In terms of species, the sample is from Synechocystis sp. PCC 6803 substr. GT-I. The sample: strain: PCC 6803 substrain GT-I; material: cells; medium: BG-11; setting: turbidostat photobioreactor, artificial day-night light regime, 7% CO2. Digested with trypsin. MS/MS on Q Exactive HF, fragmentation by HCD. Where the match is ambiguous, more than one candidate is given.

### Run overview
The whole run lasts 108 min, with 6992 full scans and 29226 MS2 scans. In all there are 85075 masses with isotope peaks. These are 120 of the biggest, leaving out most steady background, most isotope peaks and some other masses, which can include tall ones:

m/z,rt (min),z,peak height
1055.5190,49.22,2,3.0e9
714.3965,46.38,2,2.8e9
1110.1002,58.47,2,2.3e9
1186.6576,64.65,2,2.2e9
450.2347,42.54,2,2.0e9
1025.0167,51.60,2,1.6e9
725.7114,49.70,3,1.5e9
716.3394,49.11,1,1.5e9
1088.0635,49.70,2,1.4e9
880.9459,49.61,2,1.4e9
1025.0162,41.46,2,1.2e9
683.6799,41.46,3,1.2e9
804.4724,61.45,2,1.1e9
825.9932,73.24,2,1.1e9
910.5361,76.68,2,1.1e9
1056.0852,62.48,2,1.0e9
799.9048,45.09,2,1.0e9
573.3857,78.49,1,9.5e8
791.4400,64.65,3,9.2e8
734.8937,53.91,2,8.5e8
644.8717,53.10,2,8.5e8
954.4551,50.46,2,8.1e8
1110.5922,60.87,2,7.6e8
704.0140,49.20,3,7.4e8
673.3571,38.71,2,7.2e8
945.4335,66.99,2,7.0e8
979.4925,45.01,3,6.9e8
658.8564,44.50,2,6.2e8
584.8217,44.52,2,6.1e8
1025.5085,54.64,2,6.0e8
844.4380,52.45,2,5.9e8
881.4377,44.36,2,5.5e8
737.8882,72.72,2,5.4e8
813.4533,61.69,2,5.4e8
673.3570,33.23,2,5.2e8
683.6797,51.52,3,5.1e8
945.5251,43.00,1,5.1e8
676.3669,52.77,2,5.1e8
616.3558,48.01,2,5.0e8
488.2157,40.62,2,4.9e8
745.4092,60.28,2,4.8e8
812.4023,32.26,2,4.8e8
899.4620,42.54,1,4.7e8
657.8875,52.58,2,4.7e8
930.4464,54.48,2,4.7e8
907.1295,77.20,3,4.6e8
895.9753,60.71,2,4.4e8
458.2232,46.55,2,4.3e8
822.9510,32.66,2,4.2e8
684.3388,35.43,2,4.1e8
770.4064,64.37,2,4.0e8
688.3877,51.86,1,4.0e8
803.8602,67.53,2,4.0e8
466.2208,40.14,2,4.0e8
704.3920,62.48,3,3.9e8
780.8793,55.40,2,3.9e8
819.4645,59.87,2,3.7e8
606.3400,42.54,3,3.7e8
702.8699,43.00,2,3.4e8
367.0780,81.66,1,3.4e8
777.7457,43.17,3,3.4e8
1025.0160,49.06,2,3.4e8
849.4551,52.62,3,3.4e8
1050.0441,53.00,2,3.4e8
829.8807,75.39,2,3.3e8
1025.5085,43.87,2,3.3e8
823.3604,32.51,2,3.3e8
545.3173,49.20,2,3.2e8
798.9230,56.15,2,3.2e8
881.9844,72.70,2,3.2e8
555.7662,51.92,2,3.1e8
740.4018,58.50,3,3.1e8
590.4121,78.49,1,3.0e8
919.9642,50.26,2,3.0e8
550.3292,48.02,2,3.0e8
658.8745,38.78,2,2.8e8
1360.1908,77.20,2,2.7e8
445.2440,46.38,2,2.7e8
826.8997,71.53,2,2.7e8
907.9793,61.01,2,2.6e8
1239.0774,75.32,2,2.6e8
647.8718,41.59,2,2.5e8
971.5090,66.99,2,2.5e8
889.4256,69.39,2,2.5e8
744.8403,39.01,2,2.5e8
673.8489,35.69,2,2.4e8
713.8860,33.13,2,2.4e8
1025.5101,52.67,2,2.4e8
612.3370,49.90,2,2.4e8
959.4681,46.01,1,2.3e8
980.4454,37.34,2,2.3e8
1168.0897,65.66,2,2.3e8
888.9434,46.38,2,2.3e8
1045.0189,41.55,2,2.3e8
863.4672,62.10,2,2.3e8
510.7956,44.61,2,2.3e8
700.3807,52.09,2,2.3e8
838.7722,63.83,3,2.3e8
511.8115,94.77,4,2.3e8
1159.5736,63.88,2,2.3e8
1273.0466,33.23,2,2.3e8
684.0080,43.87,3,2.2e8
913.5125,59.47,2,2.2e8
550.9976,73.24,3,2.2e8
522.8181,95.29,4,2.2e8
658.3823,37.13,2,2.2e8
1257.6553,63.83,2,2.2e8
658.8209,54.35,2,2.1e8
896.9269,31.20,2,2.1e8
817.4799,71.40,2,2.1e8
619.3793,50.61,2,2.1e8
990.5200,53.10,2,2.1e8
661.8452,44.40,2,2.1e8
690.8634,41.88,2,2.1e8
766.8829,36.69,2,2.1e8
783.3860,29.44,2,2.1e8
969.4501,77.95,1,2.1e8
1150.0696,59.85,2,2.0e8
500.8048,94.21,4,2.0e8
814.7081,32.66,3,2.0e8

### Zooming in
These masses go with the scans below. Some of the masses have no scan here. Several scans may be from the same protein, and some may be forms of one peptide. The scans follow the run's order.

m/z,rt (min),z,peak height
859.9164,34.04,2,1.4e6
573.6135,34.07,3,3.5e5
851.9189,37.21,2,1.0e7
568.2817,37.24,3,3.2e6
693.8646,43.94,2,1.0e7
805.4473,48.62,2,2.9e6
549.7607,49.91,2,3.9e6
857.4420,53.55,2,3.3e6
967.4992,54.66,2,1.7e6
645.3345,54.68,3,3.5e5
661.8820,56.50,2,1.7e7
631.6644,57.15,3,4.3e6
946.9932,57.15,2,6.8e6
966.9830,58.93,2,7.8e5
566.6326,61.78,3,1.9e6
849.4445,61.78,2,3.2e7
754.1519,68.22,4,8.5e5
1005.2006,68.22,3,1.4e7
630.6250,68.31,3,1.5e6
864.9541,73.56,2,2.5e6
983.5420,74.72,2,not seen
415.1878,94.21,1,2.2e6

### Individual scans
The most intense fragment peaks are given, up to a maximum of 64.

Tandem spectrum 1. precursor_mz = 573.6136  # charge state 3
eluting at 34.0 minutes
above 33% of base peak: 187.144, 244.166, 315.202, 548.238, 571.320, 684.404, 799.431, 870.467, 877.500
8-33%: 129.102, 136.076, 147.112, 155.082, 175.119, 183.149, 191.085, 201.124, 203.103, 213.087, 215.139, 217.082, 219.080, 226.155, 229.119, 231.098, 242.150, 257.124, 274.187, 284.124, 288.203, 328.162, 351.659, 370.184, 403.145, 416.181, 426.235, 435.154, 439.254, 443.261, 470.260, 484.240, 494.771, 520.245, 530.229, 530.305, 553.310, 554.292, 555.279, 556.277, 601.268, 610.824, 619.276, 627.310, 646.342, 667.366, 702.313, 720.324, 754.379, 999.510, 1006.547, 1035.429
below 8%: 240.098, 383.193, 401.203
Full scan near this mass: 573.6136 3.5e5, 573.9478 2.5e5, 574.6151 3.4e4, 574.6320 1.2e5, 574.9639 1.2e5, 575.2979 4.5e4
Peak identities: 147.112 y1 +K, 244.166 y2 +P, 315.202 y3 +A, 443.261 y4 +Q, 571.320 y5 +Q, 684.404 y6 +I, 799.431 y7 +D, 870.467 y8 +A, 999.510 y9 +E, 219.080 b2 +M(ox)A, 435.154 b4 +TD, 548.238 b5 +L, 619.276 b6 +A, 720.324 b7 +T, 1035.429 b10 +EAD, 129.102 y1-H2O, 226.155 y2-H2O, 426.235 y4-NH3, 554.292 y5-NH3, 155.082 b2-CH4SO, 484.240 b5-CH4SO, 530.229 b5-H2O, 555.279 b6-CH4SO, 601.268 b6-H2O, 702.313 b7-H2O, 191.085 a2, 520.245 a5, 201.124 int(DL-CO), 203.103 int(TE-CO), 213.087 int(TE-H2O), 217.082 int(TD), 229.119 int(DL), 231.098 int(TE), 242.150 int(IQ), 257.124 int(QQ), 328.162 int(QQA), 401.203 int(ATDL)
Call: M(ox)ATDLATEADIQQAPK (0.99)
From: Translation initiation factor IF-3 (infC, P72874)

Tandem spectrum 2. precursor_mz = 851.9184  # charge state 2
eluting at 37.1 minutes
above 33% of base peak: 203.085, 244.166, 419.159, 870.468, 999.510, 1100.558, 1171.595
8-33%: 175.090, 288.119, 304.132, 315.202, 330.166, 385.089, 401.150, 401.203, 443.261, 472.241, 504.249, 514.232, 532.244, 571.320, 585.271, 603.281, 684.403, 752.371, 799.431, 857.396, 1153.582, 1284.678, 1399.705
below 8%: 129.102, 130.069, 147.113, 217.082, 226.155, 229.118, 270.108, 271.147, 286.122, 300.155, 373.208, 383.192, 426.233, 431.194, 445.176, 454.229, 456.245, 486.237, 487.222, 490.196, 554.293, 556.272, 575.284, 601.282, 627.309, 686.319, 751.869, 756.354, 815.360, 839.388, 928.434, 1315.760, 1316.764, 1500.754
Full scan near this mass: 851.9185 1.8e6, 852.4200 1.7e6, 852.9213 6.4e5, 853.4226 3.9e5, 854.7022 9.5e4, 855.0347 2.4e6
Against scan 1, the neutral mass is about 16.00 Da lighter. The peaks in common include that scan's y2, y3, y4, y5, y6, y7, y8 and y9. Shifted by that mass: scan 1's b2 to 203.085, b4 to 419.159, b5 to 532.244, b6 to 603.281.
Peak identities: 147.113 y1 +K, 244.166 y2 +P, 315.202 y3 +A, 443.261 y4 +Q, 571.320 y5 +Q, 684.403 y6 +I, 799.431 y7 +D, 870.468 y8 +A, 999.510 y9 +E, 1100.558 y10 +T, 1171.595 y11 +A, 1284.678 y12 +L, 1399.705 y13 +D, 1500.754 y14 +T, 203.085 b2 +MA, 304.132 b3 +T, 419.159 b4 +D, 532.244 b5 +L, 603.281 b6 +A, 129.102 y1-H2O, 226.155 y2-H2O, 426.233 y4-NH3, 554.293 y5-NH3, 1153.582 y11-H2O, 286.122 b3-H2O, 401.150 b4-H2O, 514.232 b5-H2O, 585.271 b6-H2O, 686.319 b7-H2O, 815.360 b8-H2O, 175.090 a2, 504.249 a5, 575.284 a6, 217.082 int(TD), 229.118 int(DL), 270.108 int(ATD-H2O), 288.119 int(ATD), 300.155 int(DLA), 330.166 int(TDL), 401.203 int(ATDL)
Call: MATDLATEADIQQAPK (0.99)
From: Translation initiation factor IF-3 (infC, P72874)

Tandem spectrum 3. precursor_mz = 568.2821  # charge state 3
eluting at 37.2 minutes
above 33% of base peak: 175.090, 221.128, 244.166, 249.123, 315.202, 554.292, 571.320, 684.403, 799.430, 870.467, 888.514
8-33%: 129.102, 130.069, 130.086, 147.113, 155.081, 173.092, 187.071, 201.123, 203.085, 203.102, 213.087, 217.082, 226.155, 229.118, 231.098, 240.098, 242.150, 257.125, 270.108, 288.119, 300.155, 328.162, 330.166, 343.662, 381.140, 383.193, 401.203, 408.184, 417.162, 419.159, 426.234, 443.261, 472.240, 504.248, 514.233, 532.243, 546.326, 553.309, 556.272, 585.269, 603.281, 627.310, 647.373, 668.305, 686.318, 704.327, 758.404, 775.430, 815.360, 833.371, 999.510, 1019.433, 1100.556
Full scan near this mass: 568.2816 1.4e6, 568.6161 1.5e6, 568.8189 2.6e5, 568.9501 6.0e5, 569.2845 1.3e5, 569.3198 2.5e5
Same neutral mass as scan 2, at another charge and at about the same time. Recurring here: that scan's y3, y4, y5, y6, y7, y8, y9 and y10.
Peak identities: 147.113 y1 +K, 244.166 y2 +P, 315.202 y3 +A, 443.261 y4 +Q, 571.320 y5 +Q, 684.403 y6 +I, 799.430 y7 +D, 870.467 y8 +A, 999.510 y9 +E, 1100.556 y10 +T, 203.085 b2 +MA, 419.159 b4 +TD, 532.243 b5 +L, 603.281 b6 +A, 704.327 b7 +T, 833.371 b8 +E, 1019.433 b10 +AD, 129.102 y1-H2O, 130.086 y1-NH3, 226.155 y2-H2O, 426.234 y4-NH3, 554.292 y5-NH3, 514.233 b5-H2O, 585.269 b6-H2O, 686.318 b7-H2O, 815.360 b8-H2O, 175.090 a2, 504.248 a5, 155.081 int(AT-H2O), 173.092 int(AT), 187.071 int(AD), 201.123 int(DL-CO), 203.102 int(TE-CO), 213.087 int(TE-H2O), 217.082 int(TD), 229.118 int(DL), 231.098 int(TE), 242.150 int(IQ), 257.125 int(QQ), 270.108 int(ATD-H2O), 288.119 int(ATD), 300.155 int(DLA), 328.162 int(QQA), 330.166 int(TDL), 401.203 int(ATDL), 417.162 int(TEAD)
Call: MATDLATEADIQQAPK (0.99)
From: Translation initiation factor IF-3 (infC, P72874)

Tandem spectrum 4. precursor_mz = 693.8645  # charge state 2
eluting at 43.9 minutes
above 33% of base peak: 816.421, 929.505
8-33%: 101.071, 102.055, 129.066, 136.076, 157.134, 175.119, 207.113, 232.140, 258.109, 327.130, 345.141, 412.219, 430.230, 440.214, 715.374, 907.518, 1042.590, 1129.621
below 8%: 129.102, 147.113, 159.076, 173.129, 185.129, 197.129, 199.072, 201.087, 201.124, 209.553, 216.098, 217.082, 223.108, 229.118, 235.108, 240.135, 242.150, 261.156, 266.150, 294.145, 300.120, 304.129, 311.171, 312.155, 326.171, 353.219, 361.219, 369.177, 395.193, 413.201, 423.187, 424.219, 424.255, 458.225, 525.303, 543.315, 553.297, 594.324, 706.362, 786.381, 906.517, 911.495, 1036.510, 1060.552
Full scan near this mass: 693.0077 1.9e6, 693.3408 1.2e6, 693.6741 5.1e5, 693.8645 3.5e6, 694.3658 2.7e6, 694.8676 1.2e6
Peak identities: no ion series assigned
Call: no peptide assigned

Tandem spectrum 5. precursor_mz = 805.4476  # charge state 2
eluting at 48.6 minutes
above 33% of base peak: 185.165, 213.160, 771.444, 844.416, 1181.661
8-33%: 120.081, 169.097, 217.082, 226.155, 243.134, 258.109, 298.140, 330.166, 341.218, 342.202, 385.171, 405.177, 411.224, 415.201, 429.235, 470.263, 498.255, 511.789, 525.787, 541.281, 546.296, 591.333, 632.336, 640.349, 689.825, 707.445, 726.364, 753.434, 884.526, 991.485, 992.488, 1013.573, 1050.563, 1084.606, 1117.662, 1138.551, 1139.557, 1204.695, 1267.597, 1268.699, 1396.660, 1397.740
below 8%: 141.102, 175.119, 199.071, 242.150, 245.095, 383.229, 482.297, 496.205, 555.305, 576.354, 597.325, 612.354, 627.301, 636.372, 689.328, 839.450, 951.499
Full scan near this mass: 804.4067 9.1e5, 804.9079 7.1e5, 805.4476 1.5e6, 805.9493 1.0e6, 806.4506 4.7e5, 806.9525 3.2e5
Peak identities: 546.296 y5, 771.444 y7 +PK, 884.526 y8 +L, 1013.573 y9 +E, 1084.606 y10 +A, 1181.661 y11 +P, 591.333 y11++, 1268.699 y12 +S, 1397.740 y13 +E, 213.160 b2 +VL, 342.202 b3 +E, 429.235 b4 +S, 597.325 b6 +PA, 726.364 b7 +E, 839.450 b8 +L, 482.297 y5-CH4SO, 707.445 y7-CH4SO, 1117.662 y11-CH4SO, 1204.695 y12-CH4SO, 411.224 b4-H2O, 185.165 a2, 141.102 int(PA-CO), 169.097 int(PA), 199.071 int(ES-H2O), 217.082 int(ES), 226.155 int(PK), 243.134 int(LE), 245.095 int(PM(ox)), 298.140 int(PAE), 330.166 int(LES), 385.171 int(ESPA), 415.201 int(PM(ox)AV), 541.281 int(PKPM(ox)A), 636.372 int(PAELPK), 640.349 int(PKPM(ox)AV)
Call: VLESPAELPKPM(ox)AVI (0.99)
From: Putative ATP-dependent Clp protease proteolytic subunit-like (clpR, P74466)
Apparently also in the isolation window: VIQEFFPDSQLER, charge 2, m/z 804.41; its peaks: 175.119 y1, 341.218 b3, 470.263 b4, 632.336 y5, 844.416 y7, 991.485 y8, 1138.551 y9, 1267.597 y10

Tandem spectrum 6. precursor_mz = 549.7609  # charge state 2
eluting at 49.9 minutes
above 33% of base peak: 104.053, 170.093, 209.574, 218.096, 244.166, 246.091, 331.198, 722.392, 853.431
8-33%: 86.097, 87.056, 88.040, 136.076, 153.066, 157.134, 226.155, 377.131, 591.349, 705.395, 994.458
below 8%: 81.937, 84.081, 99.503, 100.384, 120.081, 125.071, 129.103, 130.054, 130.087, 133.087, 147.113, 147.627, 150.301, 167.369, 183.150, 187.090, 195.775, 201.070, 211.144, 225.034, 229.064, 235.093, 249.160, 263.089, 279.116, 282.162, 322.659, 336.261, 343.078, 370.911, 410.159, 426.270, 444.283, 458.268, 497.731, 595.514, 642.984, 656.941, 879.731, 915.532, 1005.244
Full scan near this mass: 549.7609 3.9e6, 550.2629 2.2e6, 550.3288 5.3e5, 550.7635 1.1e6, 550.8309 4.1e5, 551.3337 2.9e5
Peak identities: 147.113 y1 +K, 244.166 y2 +P, 331.198 y3 +S, 444.283 y4 +L, 591.349 y5 +F, 722.392 y6 +M, 853.431 y7 +M, 246.091 b2 +NM, 377.131 b3 +M, 129.103 y1-H2O, 130.087 y1-NH3, 226.155 y2-H2O, 426.270 y4-H2O, 229.064 b2-NH3, 87.056 a1, 218.096 a2, 235.093 int(MM-CO), 263.089 int(MM), 279.116 int(MF), 410.159 int(MMF), 84.081 Imm-K-NH3, 86.097 Imm-L/I, 104.053 Imm-M, 120.081 Imm-F
Call: NMMMFLSPK (0.99)
From: Translation initiation factor IF-3 (infC, P72874)

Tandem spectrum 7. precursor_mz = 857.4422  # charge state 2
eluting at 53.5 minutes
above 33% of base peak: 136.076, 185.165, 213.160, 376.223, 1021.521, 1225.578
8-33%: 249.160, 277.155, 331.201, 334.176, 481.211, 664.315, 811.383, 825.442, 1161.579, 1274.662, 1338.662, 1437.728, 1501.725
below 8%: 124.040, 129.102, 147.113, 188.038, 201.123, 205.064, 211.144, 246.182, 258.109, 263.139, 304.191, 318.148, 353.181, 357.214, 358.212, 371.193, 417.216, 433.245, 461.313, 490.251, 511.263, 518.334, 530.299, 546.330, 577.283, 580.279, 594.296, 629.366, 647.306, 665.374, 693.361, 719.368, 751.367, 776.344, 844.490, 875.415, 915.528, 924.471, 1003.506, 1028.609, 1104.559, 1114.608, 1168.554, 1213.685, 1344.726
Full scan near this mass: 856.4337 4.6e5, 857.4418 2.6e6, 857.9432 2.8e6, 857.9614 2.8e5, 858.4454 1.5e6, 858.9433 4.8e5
Peak identities: 147.113 y1 +K, 246.182 y2 +V, 490.251 y4 +DE, 577.283 y5 +S, 664.315 y6 +S, 811.383 y7 +F, 924.471 y8 +L, 1021.521 y9 +P, 511.263 y9++, 1168.554 y10 +M(ox), 1225.578 y11 +G, 1338.662 y12 +L, 1501.725 y13 +Y, 751.367 y13++, 213.160 b2 +IV, 376.223 b3 +Y, 546.330 b5 +LG, 693.361 b6 +M(ox), 129.102 y1-H2O, 357.214 y3-H2O, 1003.506 y9-H2O, 1104.559 y10-CH4SO, 1161.579 y11-CH4SO, 1274.662 y12-CH4SO, 1437.728 y13-CH4SO, 719.368 y13-CH4SO++, 358.212 b3-H2O, 629.366 b6-CH4SO, 185.165 a2, 518.334 a5, 665.374 a6, 825.442 p-CH4SO++, 205.064 int(GM(ox)), 211.144 int(PL), 249.160 int(YL-CO), 263.139 int(VY), 277.155 int(YL), 318.148 int(LGM(ox)), 334.176 int(YLG), 433.245 int(VYLG), 481.211 int(YLGM(ox)), 647.306 int(PLFSSD), 136.076 Imm-Y
Call: IVYLGM(ox)PLFSSDEVK (0.99)
From: Putative ATP-dependent Clp protease proteolytic subunit-like (clpR, P74466)
Apparently also in the isolation window: EQLMGQIAGGINALATK, charge 2, m/z 857.96; its peaks: 258.109 b2, 371.193 b3, 844.490 y9, 915.528 y10, 1028.609 y11, 1213.685 y13, 1344.726 y14

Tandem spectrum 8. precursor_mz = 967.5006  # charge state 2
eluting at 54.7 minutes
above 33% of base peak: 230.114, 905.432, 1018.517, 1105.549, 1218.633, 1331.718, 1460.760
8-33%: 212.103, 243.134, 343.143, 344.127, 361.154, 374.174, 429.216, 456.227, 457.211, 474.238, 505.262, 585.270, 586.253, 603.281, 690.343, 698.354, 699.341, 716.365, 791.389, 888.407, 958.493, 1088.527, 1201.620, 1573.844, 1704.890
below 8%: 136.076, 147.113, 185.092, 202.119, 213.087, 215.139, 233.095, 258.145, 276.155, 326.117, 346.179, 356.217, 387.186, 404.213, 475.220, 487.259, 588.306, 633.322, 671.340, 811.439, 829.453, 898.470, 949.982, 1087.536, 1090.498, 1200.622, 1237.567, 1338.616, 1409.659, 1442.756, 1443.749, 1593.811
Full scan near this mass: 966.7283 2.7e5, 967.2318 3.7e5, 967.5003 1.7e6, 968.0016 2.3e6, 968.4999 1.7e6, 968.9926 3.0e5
Peak identities: 147.113 y1 +K, 276.155 y2 +E, 404.213 y3 +Q, 505.262 y4 +T, 633.322 y5 +Q, 690.343 y6 +G, 791.389 y7 +T, 905.432 y8 +N, 1018.517 y9 +L, 1105.549 y10 +S, 1218.633 y11 +L, 1331.718 y12 +I, 1460.760 y13 +E, 1573.844 y14 +L, 1704.890 y15 +M, 230.114 b2 +QT, 361.154 b3 +M, 474.238 b4 +L, 603.281 b5 +E, 716.365 b6 +I, 829.453 b7 +L, 258.145 y2-H2O, 387.186 y3-NH3, 888.407 y8-NH3, 1087.536 y10-H2O, 1088.527 y10-NH3, 1200.622 y11-H2O, 1442.756 y13-H2O, 212.103 b2-H2O, 213.087 b2-NH3, 343.143 b3-H2O, 344.127 b3-NH3, 456.227 b4-H2O, 457.211 b4-NH3, 585.270 b5-H2O, 586.253 b5-NH3, 698.354 b6-H2O, 699.341 b6-NH3, 811.439 b7-H2O, 898.470 b8-H2O, 202.119 a2, 958.493 p-H2O++, 215.139 int(LE-CO), 233.095 int(TM), 243.134 int(LE), 346.179 int(TML), 356.217 int(LEI), 374.174 int(MLE), 475.220 int(TMLE), 487.259 int(MLEI), 1201.620 y11-H2O isotope, 1443.749 y13-H2O isotope
Call: QTMLEILSLNTGQTQEK (0.99)
From: Putative ATP-dependent Clp protease proteolytic subunit-like (clpR, P74466)

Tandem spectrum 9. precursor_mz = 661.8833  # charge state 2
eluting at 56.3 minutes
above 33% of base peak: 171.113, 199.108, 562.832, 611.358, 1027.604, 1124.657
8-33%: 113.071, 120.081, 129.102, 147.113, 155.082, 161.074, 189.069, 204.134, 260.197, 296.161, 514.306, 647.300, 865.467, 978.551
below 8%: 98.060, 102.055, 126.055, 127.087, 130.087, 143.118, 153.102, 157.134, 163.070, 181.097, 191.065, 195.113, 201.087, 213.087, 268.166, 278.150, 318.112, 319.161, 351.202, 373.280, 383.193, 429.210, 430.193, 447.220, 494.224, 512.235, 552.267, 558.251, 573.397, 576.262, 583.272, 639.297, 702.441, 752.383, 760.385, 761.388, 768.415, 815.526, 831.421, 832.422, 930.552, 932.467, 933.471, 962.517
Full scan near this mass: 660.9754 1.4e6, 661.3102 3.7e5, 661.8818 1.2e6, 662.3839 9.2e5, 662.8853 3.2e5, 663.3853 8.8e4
Peak identities: 147.113 y1 +K, 260.197 y2 +L, 373.280 y3 +L, 573.397 y5 +SL, 702.441 y6 +E, 815.526 y7 +L, 930.552 y8 +D, 1027.604 y9 +P, 514.306 y9++, 1124.657 y10 +P, 562.832 y10++, 611.358 y11++ +P, 199.108 b2 +TP, 296.161 b3 +P, 129.102 y1-H2O, 130.087 y1-NH3, 181.097 b2-H2O, 278.150 b3-H2O, 932.467 b9-H2O, 171.113 a2, 268.166 a3, 195.113 int(PP), 213.087 int(PD), 552.267 int(PPDLE), 639.297 int(PPDLES), 102.055 Imm-E
Call: TPPPDLESLLLK (0.99)
From: Putative ATP-dependent Clp protease proteolytic subunit-like (clpR, P74466)

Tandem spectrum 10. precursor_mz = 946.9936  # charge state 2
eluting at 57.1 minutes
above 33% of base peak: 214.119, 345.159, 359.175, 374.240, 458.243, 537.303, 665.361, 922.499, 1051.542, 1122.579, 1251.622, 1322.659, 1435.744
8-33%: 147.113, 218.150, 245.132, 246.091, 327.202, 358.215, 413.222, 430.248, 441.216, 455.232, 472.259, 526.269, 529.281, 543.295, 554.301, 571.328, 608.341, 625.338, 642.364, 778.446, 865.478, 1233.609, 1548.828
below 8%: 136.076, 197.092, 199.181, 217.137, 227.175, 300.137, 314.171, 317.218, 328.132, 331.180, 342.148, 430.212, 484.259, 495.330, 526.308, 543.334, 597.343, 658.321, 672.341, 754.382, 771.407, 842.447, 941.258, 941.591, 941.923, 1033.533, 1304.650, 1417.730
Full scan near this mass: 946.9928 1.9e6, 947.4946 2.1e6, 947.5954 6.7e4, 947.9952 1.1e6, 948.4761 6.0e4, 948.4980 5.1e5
Peak identities: 147.113 y1 +K, 218.150 y2 +A, 317.218 y3 +V, 374.240 y4 +G, 537.303 y5 +Y, 608.341 y6 +A, 665.361 y7 +G, 778.446 y8 +L, 865.478 y9 +S, 922.499 y10 +G, 1051.542 y11 +E, 1122.579 y12 +A, 1251.622 y13 +E, 1322.659 y14 +A, 1435.744 y15 +L, 1548.828 y16 +L, 214.119 b2 +VN, 345.159 b3 +M, 458.243 b4 +L, 571.328 b5 +L, 642.364 b6 +A, 771.407 b7 +E, 842.447 b8 +A, 1033.533 y11-H2O, 1233.609 y13-H2O, 1304.650 y14-H2O, 1417.730 y15-H2O, 197.092 b2-NH3, 328.132 b3-NH3, 441.216 b4-NH3, 554.301 b5-NH3, 625.338 b6-NH3, 754.382 b7-NH3, 430.248 a4, 543.334 a5, 199.181 int(LL-CO), 217.137 int(ML-CO), 227.175 int(LL), 245.132 int(ML), 246.091 int(NM), 314.171 int(LAE), 358.215 int(MLL), 359.175 int(NML), 472.259 int(NMLL), 136.076 Imm-Y
Call: VNMLLAEAEGSLGAYGVAK (0.99)
From: N-acetyl-gamma-glutamyl-phosphate reductase (argC, P54899)

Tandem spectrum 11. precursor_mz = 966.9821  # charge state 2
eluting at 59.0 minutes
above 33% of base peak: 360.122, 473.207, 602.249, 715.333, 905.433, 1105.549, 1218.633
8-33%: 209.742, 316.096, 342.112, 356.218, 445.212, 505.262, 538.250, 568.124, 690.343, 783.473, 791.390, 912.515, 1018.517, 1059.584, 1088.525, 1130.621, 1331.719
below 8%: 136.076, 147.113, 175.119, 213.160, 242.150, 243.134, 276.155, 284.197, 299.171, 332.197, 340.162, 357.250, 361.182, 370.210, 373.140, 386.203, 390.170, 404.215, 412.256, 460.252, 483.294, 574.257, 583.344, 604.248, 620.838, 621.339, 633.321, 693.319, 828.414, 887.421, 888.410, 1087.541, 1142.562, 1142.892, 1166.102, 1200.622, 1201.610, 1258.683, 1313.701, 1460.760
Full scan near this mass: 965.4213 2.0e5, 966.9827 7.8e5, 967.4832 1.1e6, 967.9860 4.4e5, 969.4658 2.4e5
Against scan 8, this peptide measures about 1.04 Da lighter. Shared peaks include scan 8's y6, y7, y8, y9, y10, y11, y12 and y13. Moved by the same mass: that scan's b3 to 360.122, b4 to 473.207, b5 to 602.249, b6 to 715.333, b7 to 828.414.
Peak identities: 147.113 y1 +K, 276.155 y2 +E, 404.215 y3 +Q, 505.262 y4 +T, 633.321 y5 +Q, 690.343 y6 +G, 791.390 y7 +T, 905.433 y8 +N, 1018.517 y9 +L, 1105.549 y10 +S, 1218.633 y11 +L, 1331.719 y12 +I, 1460.760 y13 +E, 360.122 b3 +(pyro)-QTM(ox), 473.207 b4 +L, 602.249 b5 +E, 715.333 b6 +I, 828.414 b7 +L, 386.203 y3-H2O, 887.421 y8-H2O, 888.410 y8-NH3, 1087.541 y10-H2O, 1088.525 y10-NH3, 1200.622 y11-H2O, 1201.610 y11-NH3, 1313.701 y12-H2O, 342.112 b3-H2O, 538.250 b5-CH4SO, 445.212 a4, 574.257 a5, 243.134 int(LE), 356.218 int(LEI), 390.170 int(M(ox)LE)
Call: (pyro)-QTM(ox)LEILSLNTGQTQEK (0.99)
From: Putative ATP-dependent Clp protease proteolytic subunit-like (clpR, P74466)

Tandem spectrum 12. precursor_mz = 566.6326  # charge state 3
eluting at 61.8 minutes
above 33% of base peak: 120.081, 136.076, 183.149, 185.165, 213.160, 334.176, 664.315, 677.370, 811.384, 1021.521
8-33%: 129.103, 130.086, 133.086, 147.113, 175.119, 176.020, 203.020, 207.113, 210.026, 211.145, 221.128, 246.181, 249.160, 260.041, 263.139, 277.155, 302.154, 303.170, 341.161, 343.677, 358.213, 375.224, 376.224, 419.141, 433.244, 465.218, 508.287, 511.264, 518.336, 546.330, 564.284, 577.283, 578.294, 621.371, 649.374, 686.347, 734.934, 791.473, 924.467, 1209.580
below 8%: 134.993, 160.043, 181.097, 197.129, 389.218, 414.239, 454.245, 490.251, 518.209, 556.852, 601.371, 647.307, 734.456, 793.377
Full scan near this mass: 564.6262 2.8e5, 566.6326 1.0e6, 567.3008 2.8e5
Compared with scan 7, this peptide measures about 15.99 Da lighter. The peaks in common include that scan's y2, y4, y5, y6, y7, y8, y9 and y9++. Moved by the same mass: that scan's b6 to 677.370, y11 to 1209.580.
Peak identities: 147.113 y1 +K, 246.181 y2 +V, 375.224 y3 +E, 490.251 y4 +D, 577.283 y5 +S, 664.315 y6 +S, 811.384 y7 +F, 924.467 y8 +L, 1021.521 y9 +P, 511.264 y9++, 1209.580 y11 +GM, 213.160 b2 +IV, 376.224 b3 +Y, 546.330 b5 +LG, 677.370 b6 +M, 129.103 y1-H2O, 130.086 y1-NH3, 793.377 y7-H2O, 358.213 b3-H2O, 185.165 a2, 518.336 a5, 649.374 a6, 183.149 int(PL-CO), 211.145 int(PL), 249.160 int(YL-CO), 263.139 int(VY), 277.155 int(YL), 302.154 int(LGM), 334.176 int(YLG), 419.141 int(SSDE), 433.244 int(VYLG), 465.218 int(YLGM), 647.307 int(PLFSSD), 120.081 Imm-F, 136.076 Imm-Y
Call: IVYLGMPLFSSDEVK (0.99)
From: Putative ATP-dependent Clp protease proteolytic subunit-like (clpR, P74466)

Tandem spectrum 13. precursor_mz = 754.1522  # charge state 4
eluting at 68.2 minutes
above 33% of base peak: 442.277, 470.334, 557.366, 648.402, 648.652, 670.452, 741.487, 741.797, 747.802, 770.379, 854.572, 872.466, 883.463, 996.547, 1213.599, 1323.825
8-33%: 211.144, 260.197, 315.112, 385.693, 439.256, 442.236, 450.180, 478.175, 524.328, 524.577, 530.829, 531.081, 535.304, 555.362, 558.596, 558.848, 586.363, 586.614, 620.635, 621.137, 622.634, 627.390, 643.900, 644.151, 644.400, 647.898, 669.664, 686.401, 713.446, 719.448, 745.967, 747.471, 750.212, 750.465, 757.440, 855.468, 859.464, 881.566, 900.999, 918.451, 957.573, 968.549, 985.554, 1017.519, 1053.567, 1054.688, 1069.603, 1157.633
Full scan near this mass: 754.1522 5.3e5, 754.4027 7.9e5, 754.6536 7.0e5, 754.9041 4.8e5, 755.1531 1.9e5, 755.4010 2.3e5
Peak identities: 260.197 y2 +LK, 470.334 y4 +PL, 557.366 y5 +S, 670.452 y6 +L, 741.487 y7 +A, 854.572 y8 +L, 1054.688 y10 +SL, 1323.825 y13 +PTA, 900.999 y17++, 770.379 b7, 385.693 b7++, 883.463 b8 +L, 442.236 b8++, 996.547 b9 +I, 1053.567 b10 +G, 1213.599 b11 +C(cam), 855.468 a8, 968.549 a9, 315.112 int(GC(cam)P), 478.175 int(PGC(cam)Y)
Call: DAIRDAQLIGC(cam)PGC(cam)YPTASLLALSPLLK (0.90)
From: N-acetyl-gamma-glutamyl-phosphate reductase (argC, P54899)

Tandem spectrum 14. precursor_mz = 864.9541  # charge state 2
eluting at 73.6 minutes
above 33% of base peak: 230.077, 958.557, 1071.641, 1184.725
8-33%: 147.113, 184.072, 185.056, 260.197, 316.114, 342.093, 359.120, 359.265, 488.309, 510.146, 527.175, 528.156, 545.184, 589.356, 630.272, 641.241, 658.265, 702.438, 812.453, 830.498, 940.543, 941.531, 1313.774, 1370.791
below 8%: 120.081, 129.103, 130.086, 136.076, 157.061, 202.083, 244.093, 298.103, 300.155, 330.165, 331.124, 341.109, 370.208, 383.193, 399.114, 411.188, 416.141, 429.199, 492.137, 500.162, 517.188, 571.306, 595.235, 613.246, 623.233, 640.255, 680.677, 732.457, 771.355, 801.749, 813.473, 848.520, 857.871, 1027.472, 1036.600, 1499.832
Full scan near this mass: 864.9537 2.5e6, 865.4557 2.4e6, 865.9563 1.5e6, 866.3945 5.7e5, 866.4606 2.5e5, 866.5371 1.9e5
Peak identities: 147.113 y1 +K, 260.197 y2 +L, 359.265 y3 +V, 488.309 y4 +E, 589.356 y5 +T, 702.438 y6 +L, 830.498 y7 +Q, 958.557 y8 +Q, 1071.641 y9 +I, 1184.725 y10 +I, 1313.774 y11 +E, 1370.791 y12 +G, 1499.832 y13 +E, 230.077 b2 +NN(deam), 359.120 b3 +E, 416.141 b4 +G, 545.184 b5 +E, 658.265 b6 +I, 771.355 b7 +I, 1027.472 b9 +QQ, 129.103 y1-H2O, 130.086 y1-NH3, 813.473 y7-NH3, 940.543 y8-H2O, 941.531 y8-NH3, 341.109 b3-H2O, 342.093 b3-NH3, 399.114 b4-NH3, 527.175 b5-H2O, 528.156 b5-NH3, 640.255 b6-H2O, 641.241 b6-NH3, 202.083 a2, 331.124 a3, 517.188 a5, 630.272 a6, 298.103 int(EGE-H2O), 300.155 int(GEI), 316.114 int(EGE), 330.165 int(TEV), 370.208 int(IQQ), 429.199 int(EGEI)
Call: NN(deam)EGEIIQQLTEVLK (0.80) / N(deam)NEGEIIQQLTEVLK (0.20)
The doubt is over which residue is modified.
From: Aminopeptidase N (ape2, P74527)

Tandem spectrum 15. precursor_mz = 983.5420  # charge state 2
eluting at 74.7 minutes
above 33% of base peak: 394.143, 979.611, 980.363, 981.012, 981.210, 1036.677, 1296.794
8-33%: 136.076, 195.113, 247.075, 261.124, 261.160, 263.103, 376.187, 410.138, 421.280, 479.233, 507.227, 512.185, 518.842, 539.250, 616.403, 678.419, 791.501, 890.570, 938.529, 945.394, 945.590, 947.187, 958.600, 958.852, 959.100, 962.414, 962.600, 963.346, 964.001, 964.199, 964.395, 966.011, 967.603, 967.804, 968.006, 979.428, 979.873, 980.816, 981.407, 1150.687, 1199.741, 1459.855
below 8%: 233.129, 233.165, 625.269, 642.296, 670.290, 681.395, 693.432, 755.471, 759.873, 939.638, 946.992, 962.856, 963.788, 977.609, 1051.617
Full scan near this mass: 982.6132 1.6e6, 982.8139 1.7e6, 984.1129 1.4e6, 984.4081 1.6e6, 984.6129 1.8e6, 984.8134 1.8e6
Peak identities: 616.403 y6, 1036.677 y10, 518.842 y10++, 1199.741 y11 +Y, 1296.794 y12 +P, 1459.855 y13 +Y, 247.075 b2 +MD, 394.143 b3 +F, 507.227 b4 +L, 670.290 b5 +Y, 479.233 a4, 642.296 a5, 376.187 int(DFL), 421.280 int(PPLI), 539.250 int(DFLY), 681.395 int(PYPPLI), 136.076 Imm-Y
Call: MDFLYPYPPLISGILVK (0.99)
From: Sugar fermentation stimulation protein homolog (sfsA, P73664)

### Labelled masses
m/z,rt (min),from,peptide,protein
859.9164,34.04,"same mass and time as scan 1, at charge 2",M(ox)ATDLATEADIQQAPK,infC
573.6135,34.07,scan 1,M(ox)ATDLATEADIQQAPK,infC
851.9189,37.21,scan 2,MATDLATEADIQQAPK,infC
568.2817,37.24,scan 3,MATDLATEADIQQAPK,infC
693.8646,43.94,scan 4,unlabelled,-
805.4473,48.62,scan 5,VLESPAELPKPM(ox)AVI,clpR
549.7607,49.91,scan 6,NMMMFLSPK,infC
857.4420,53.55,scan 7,IVYLGM(ox)PLFSSDEVK,clpR
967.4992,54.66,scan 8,QTMLEILSLNTGQTQEK,clpR
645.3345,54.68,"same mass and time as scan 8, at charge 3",QTMLEILSLNTGQTQEK,clpR
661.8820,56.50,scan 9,TPPPDLESLLLK,clpR
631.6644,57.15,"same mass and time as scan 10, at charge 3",VNMLLAEAEGSLGAYGVAK,argC
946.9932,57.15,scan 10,VNMLLAEAEGSLGAYGVAK,argC
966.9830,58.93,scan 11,(pyro)-QTM(ox)LEILSLNTGQTQEK,clpR
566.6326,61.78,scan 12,IVYLGMPLFSSDEVK,clpR
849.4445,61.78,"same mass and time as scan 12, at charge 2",IVYLGMPLFSSDEVK,clpR
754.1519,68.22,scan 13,DAIRDAQLIGC(cam)PGC(cam)YPTASLLALSPLLK,argC
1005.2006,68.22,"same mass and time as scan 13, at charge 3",DAIRDAQLIGC(cam)PGC(cam)YPTASLLALSPLLK,argC
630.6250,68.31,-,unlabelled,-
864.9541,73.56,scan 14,NN(deam)EGEIIQQLTEVLK (site uncertain),ape2
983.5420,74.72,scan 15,MDFLYPYPPLISGILVK,sfsA
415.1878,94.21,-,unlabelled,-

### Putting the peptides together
- Scans 1, 2, 3 and 6: 2 peptides of Translation initiation factor IF-3 (infC, P72874). These scans cover residues 147-162 and 167-175 of its 177 residues.
- Scans 5, 7, 8, 9, 11 and 12: 4 peptides of Putative ATP-dependent Clp protease proteolytic subunit-like (clpR, P74466). These scans cover residues 18-29, 32-46, 170-186 and 211-225 of its 225 residues.
- Scans 10 and 13: 2 peptides of N-acetyl-gamma-glutamyl-phosphate reductase (argC, P54899). These scans cover residues 141-168 and 194-212 of its 351 residues.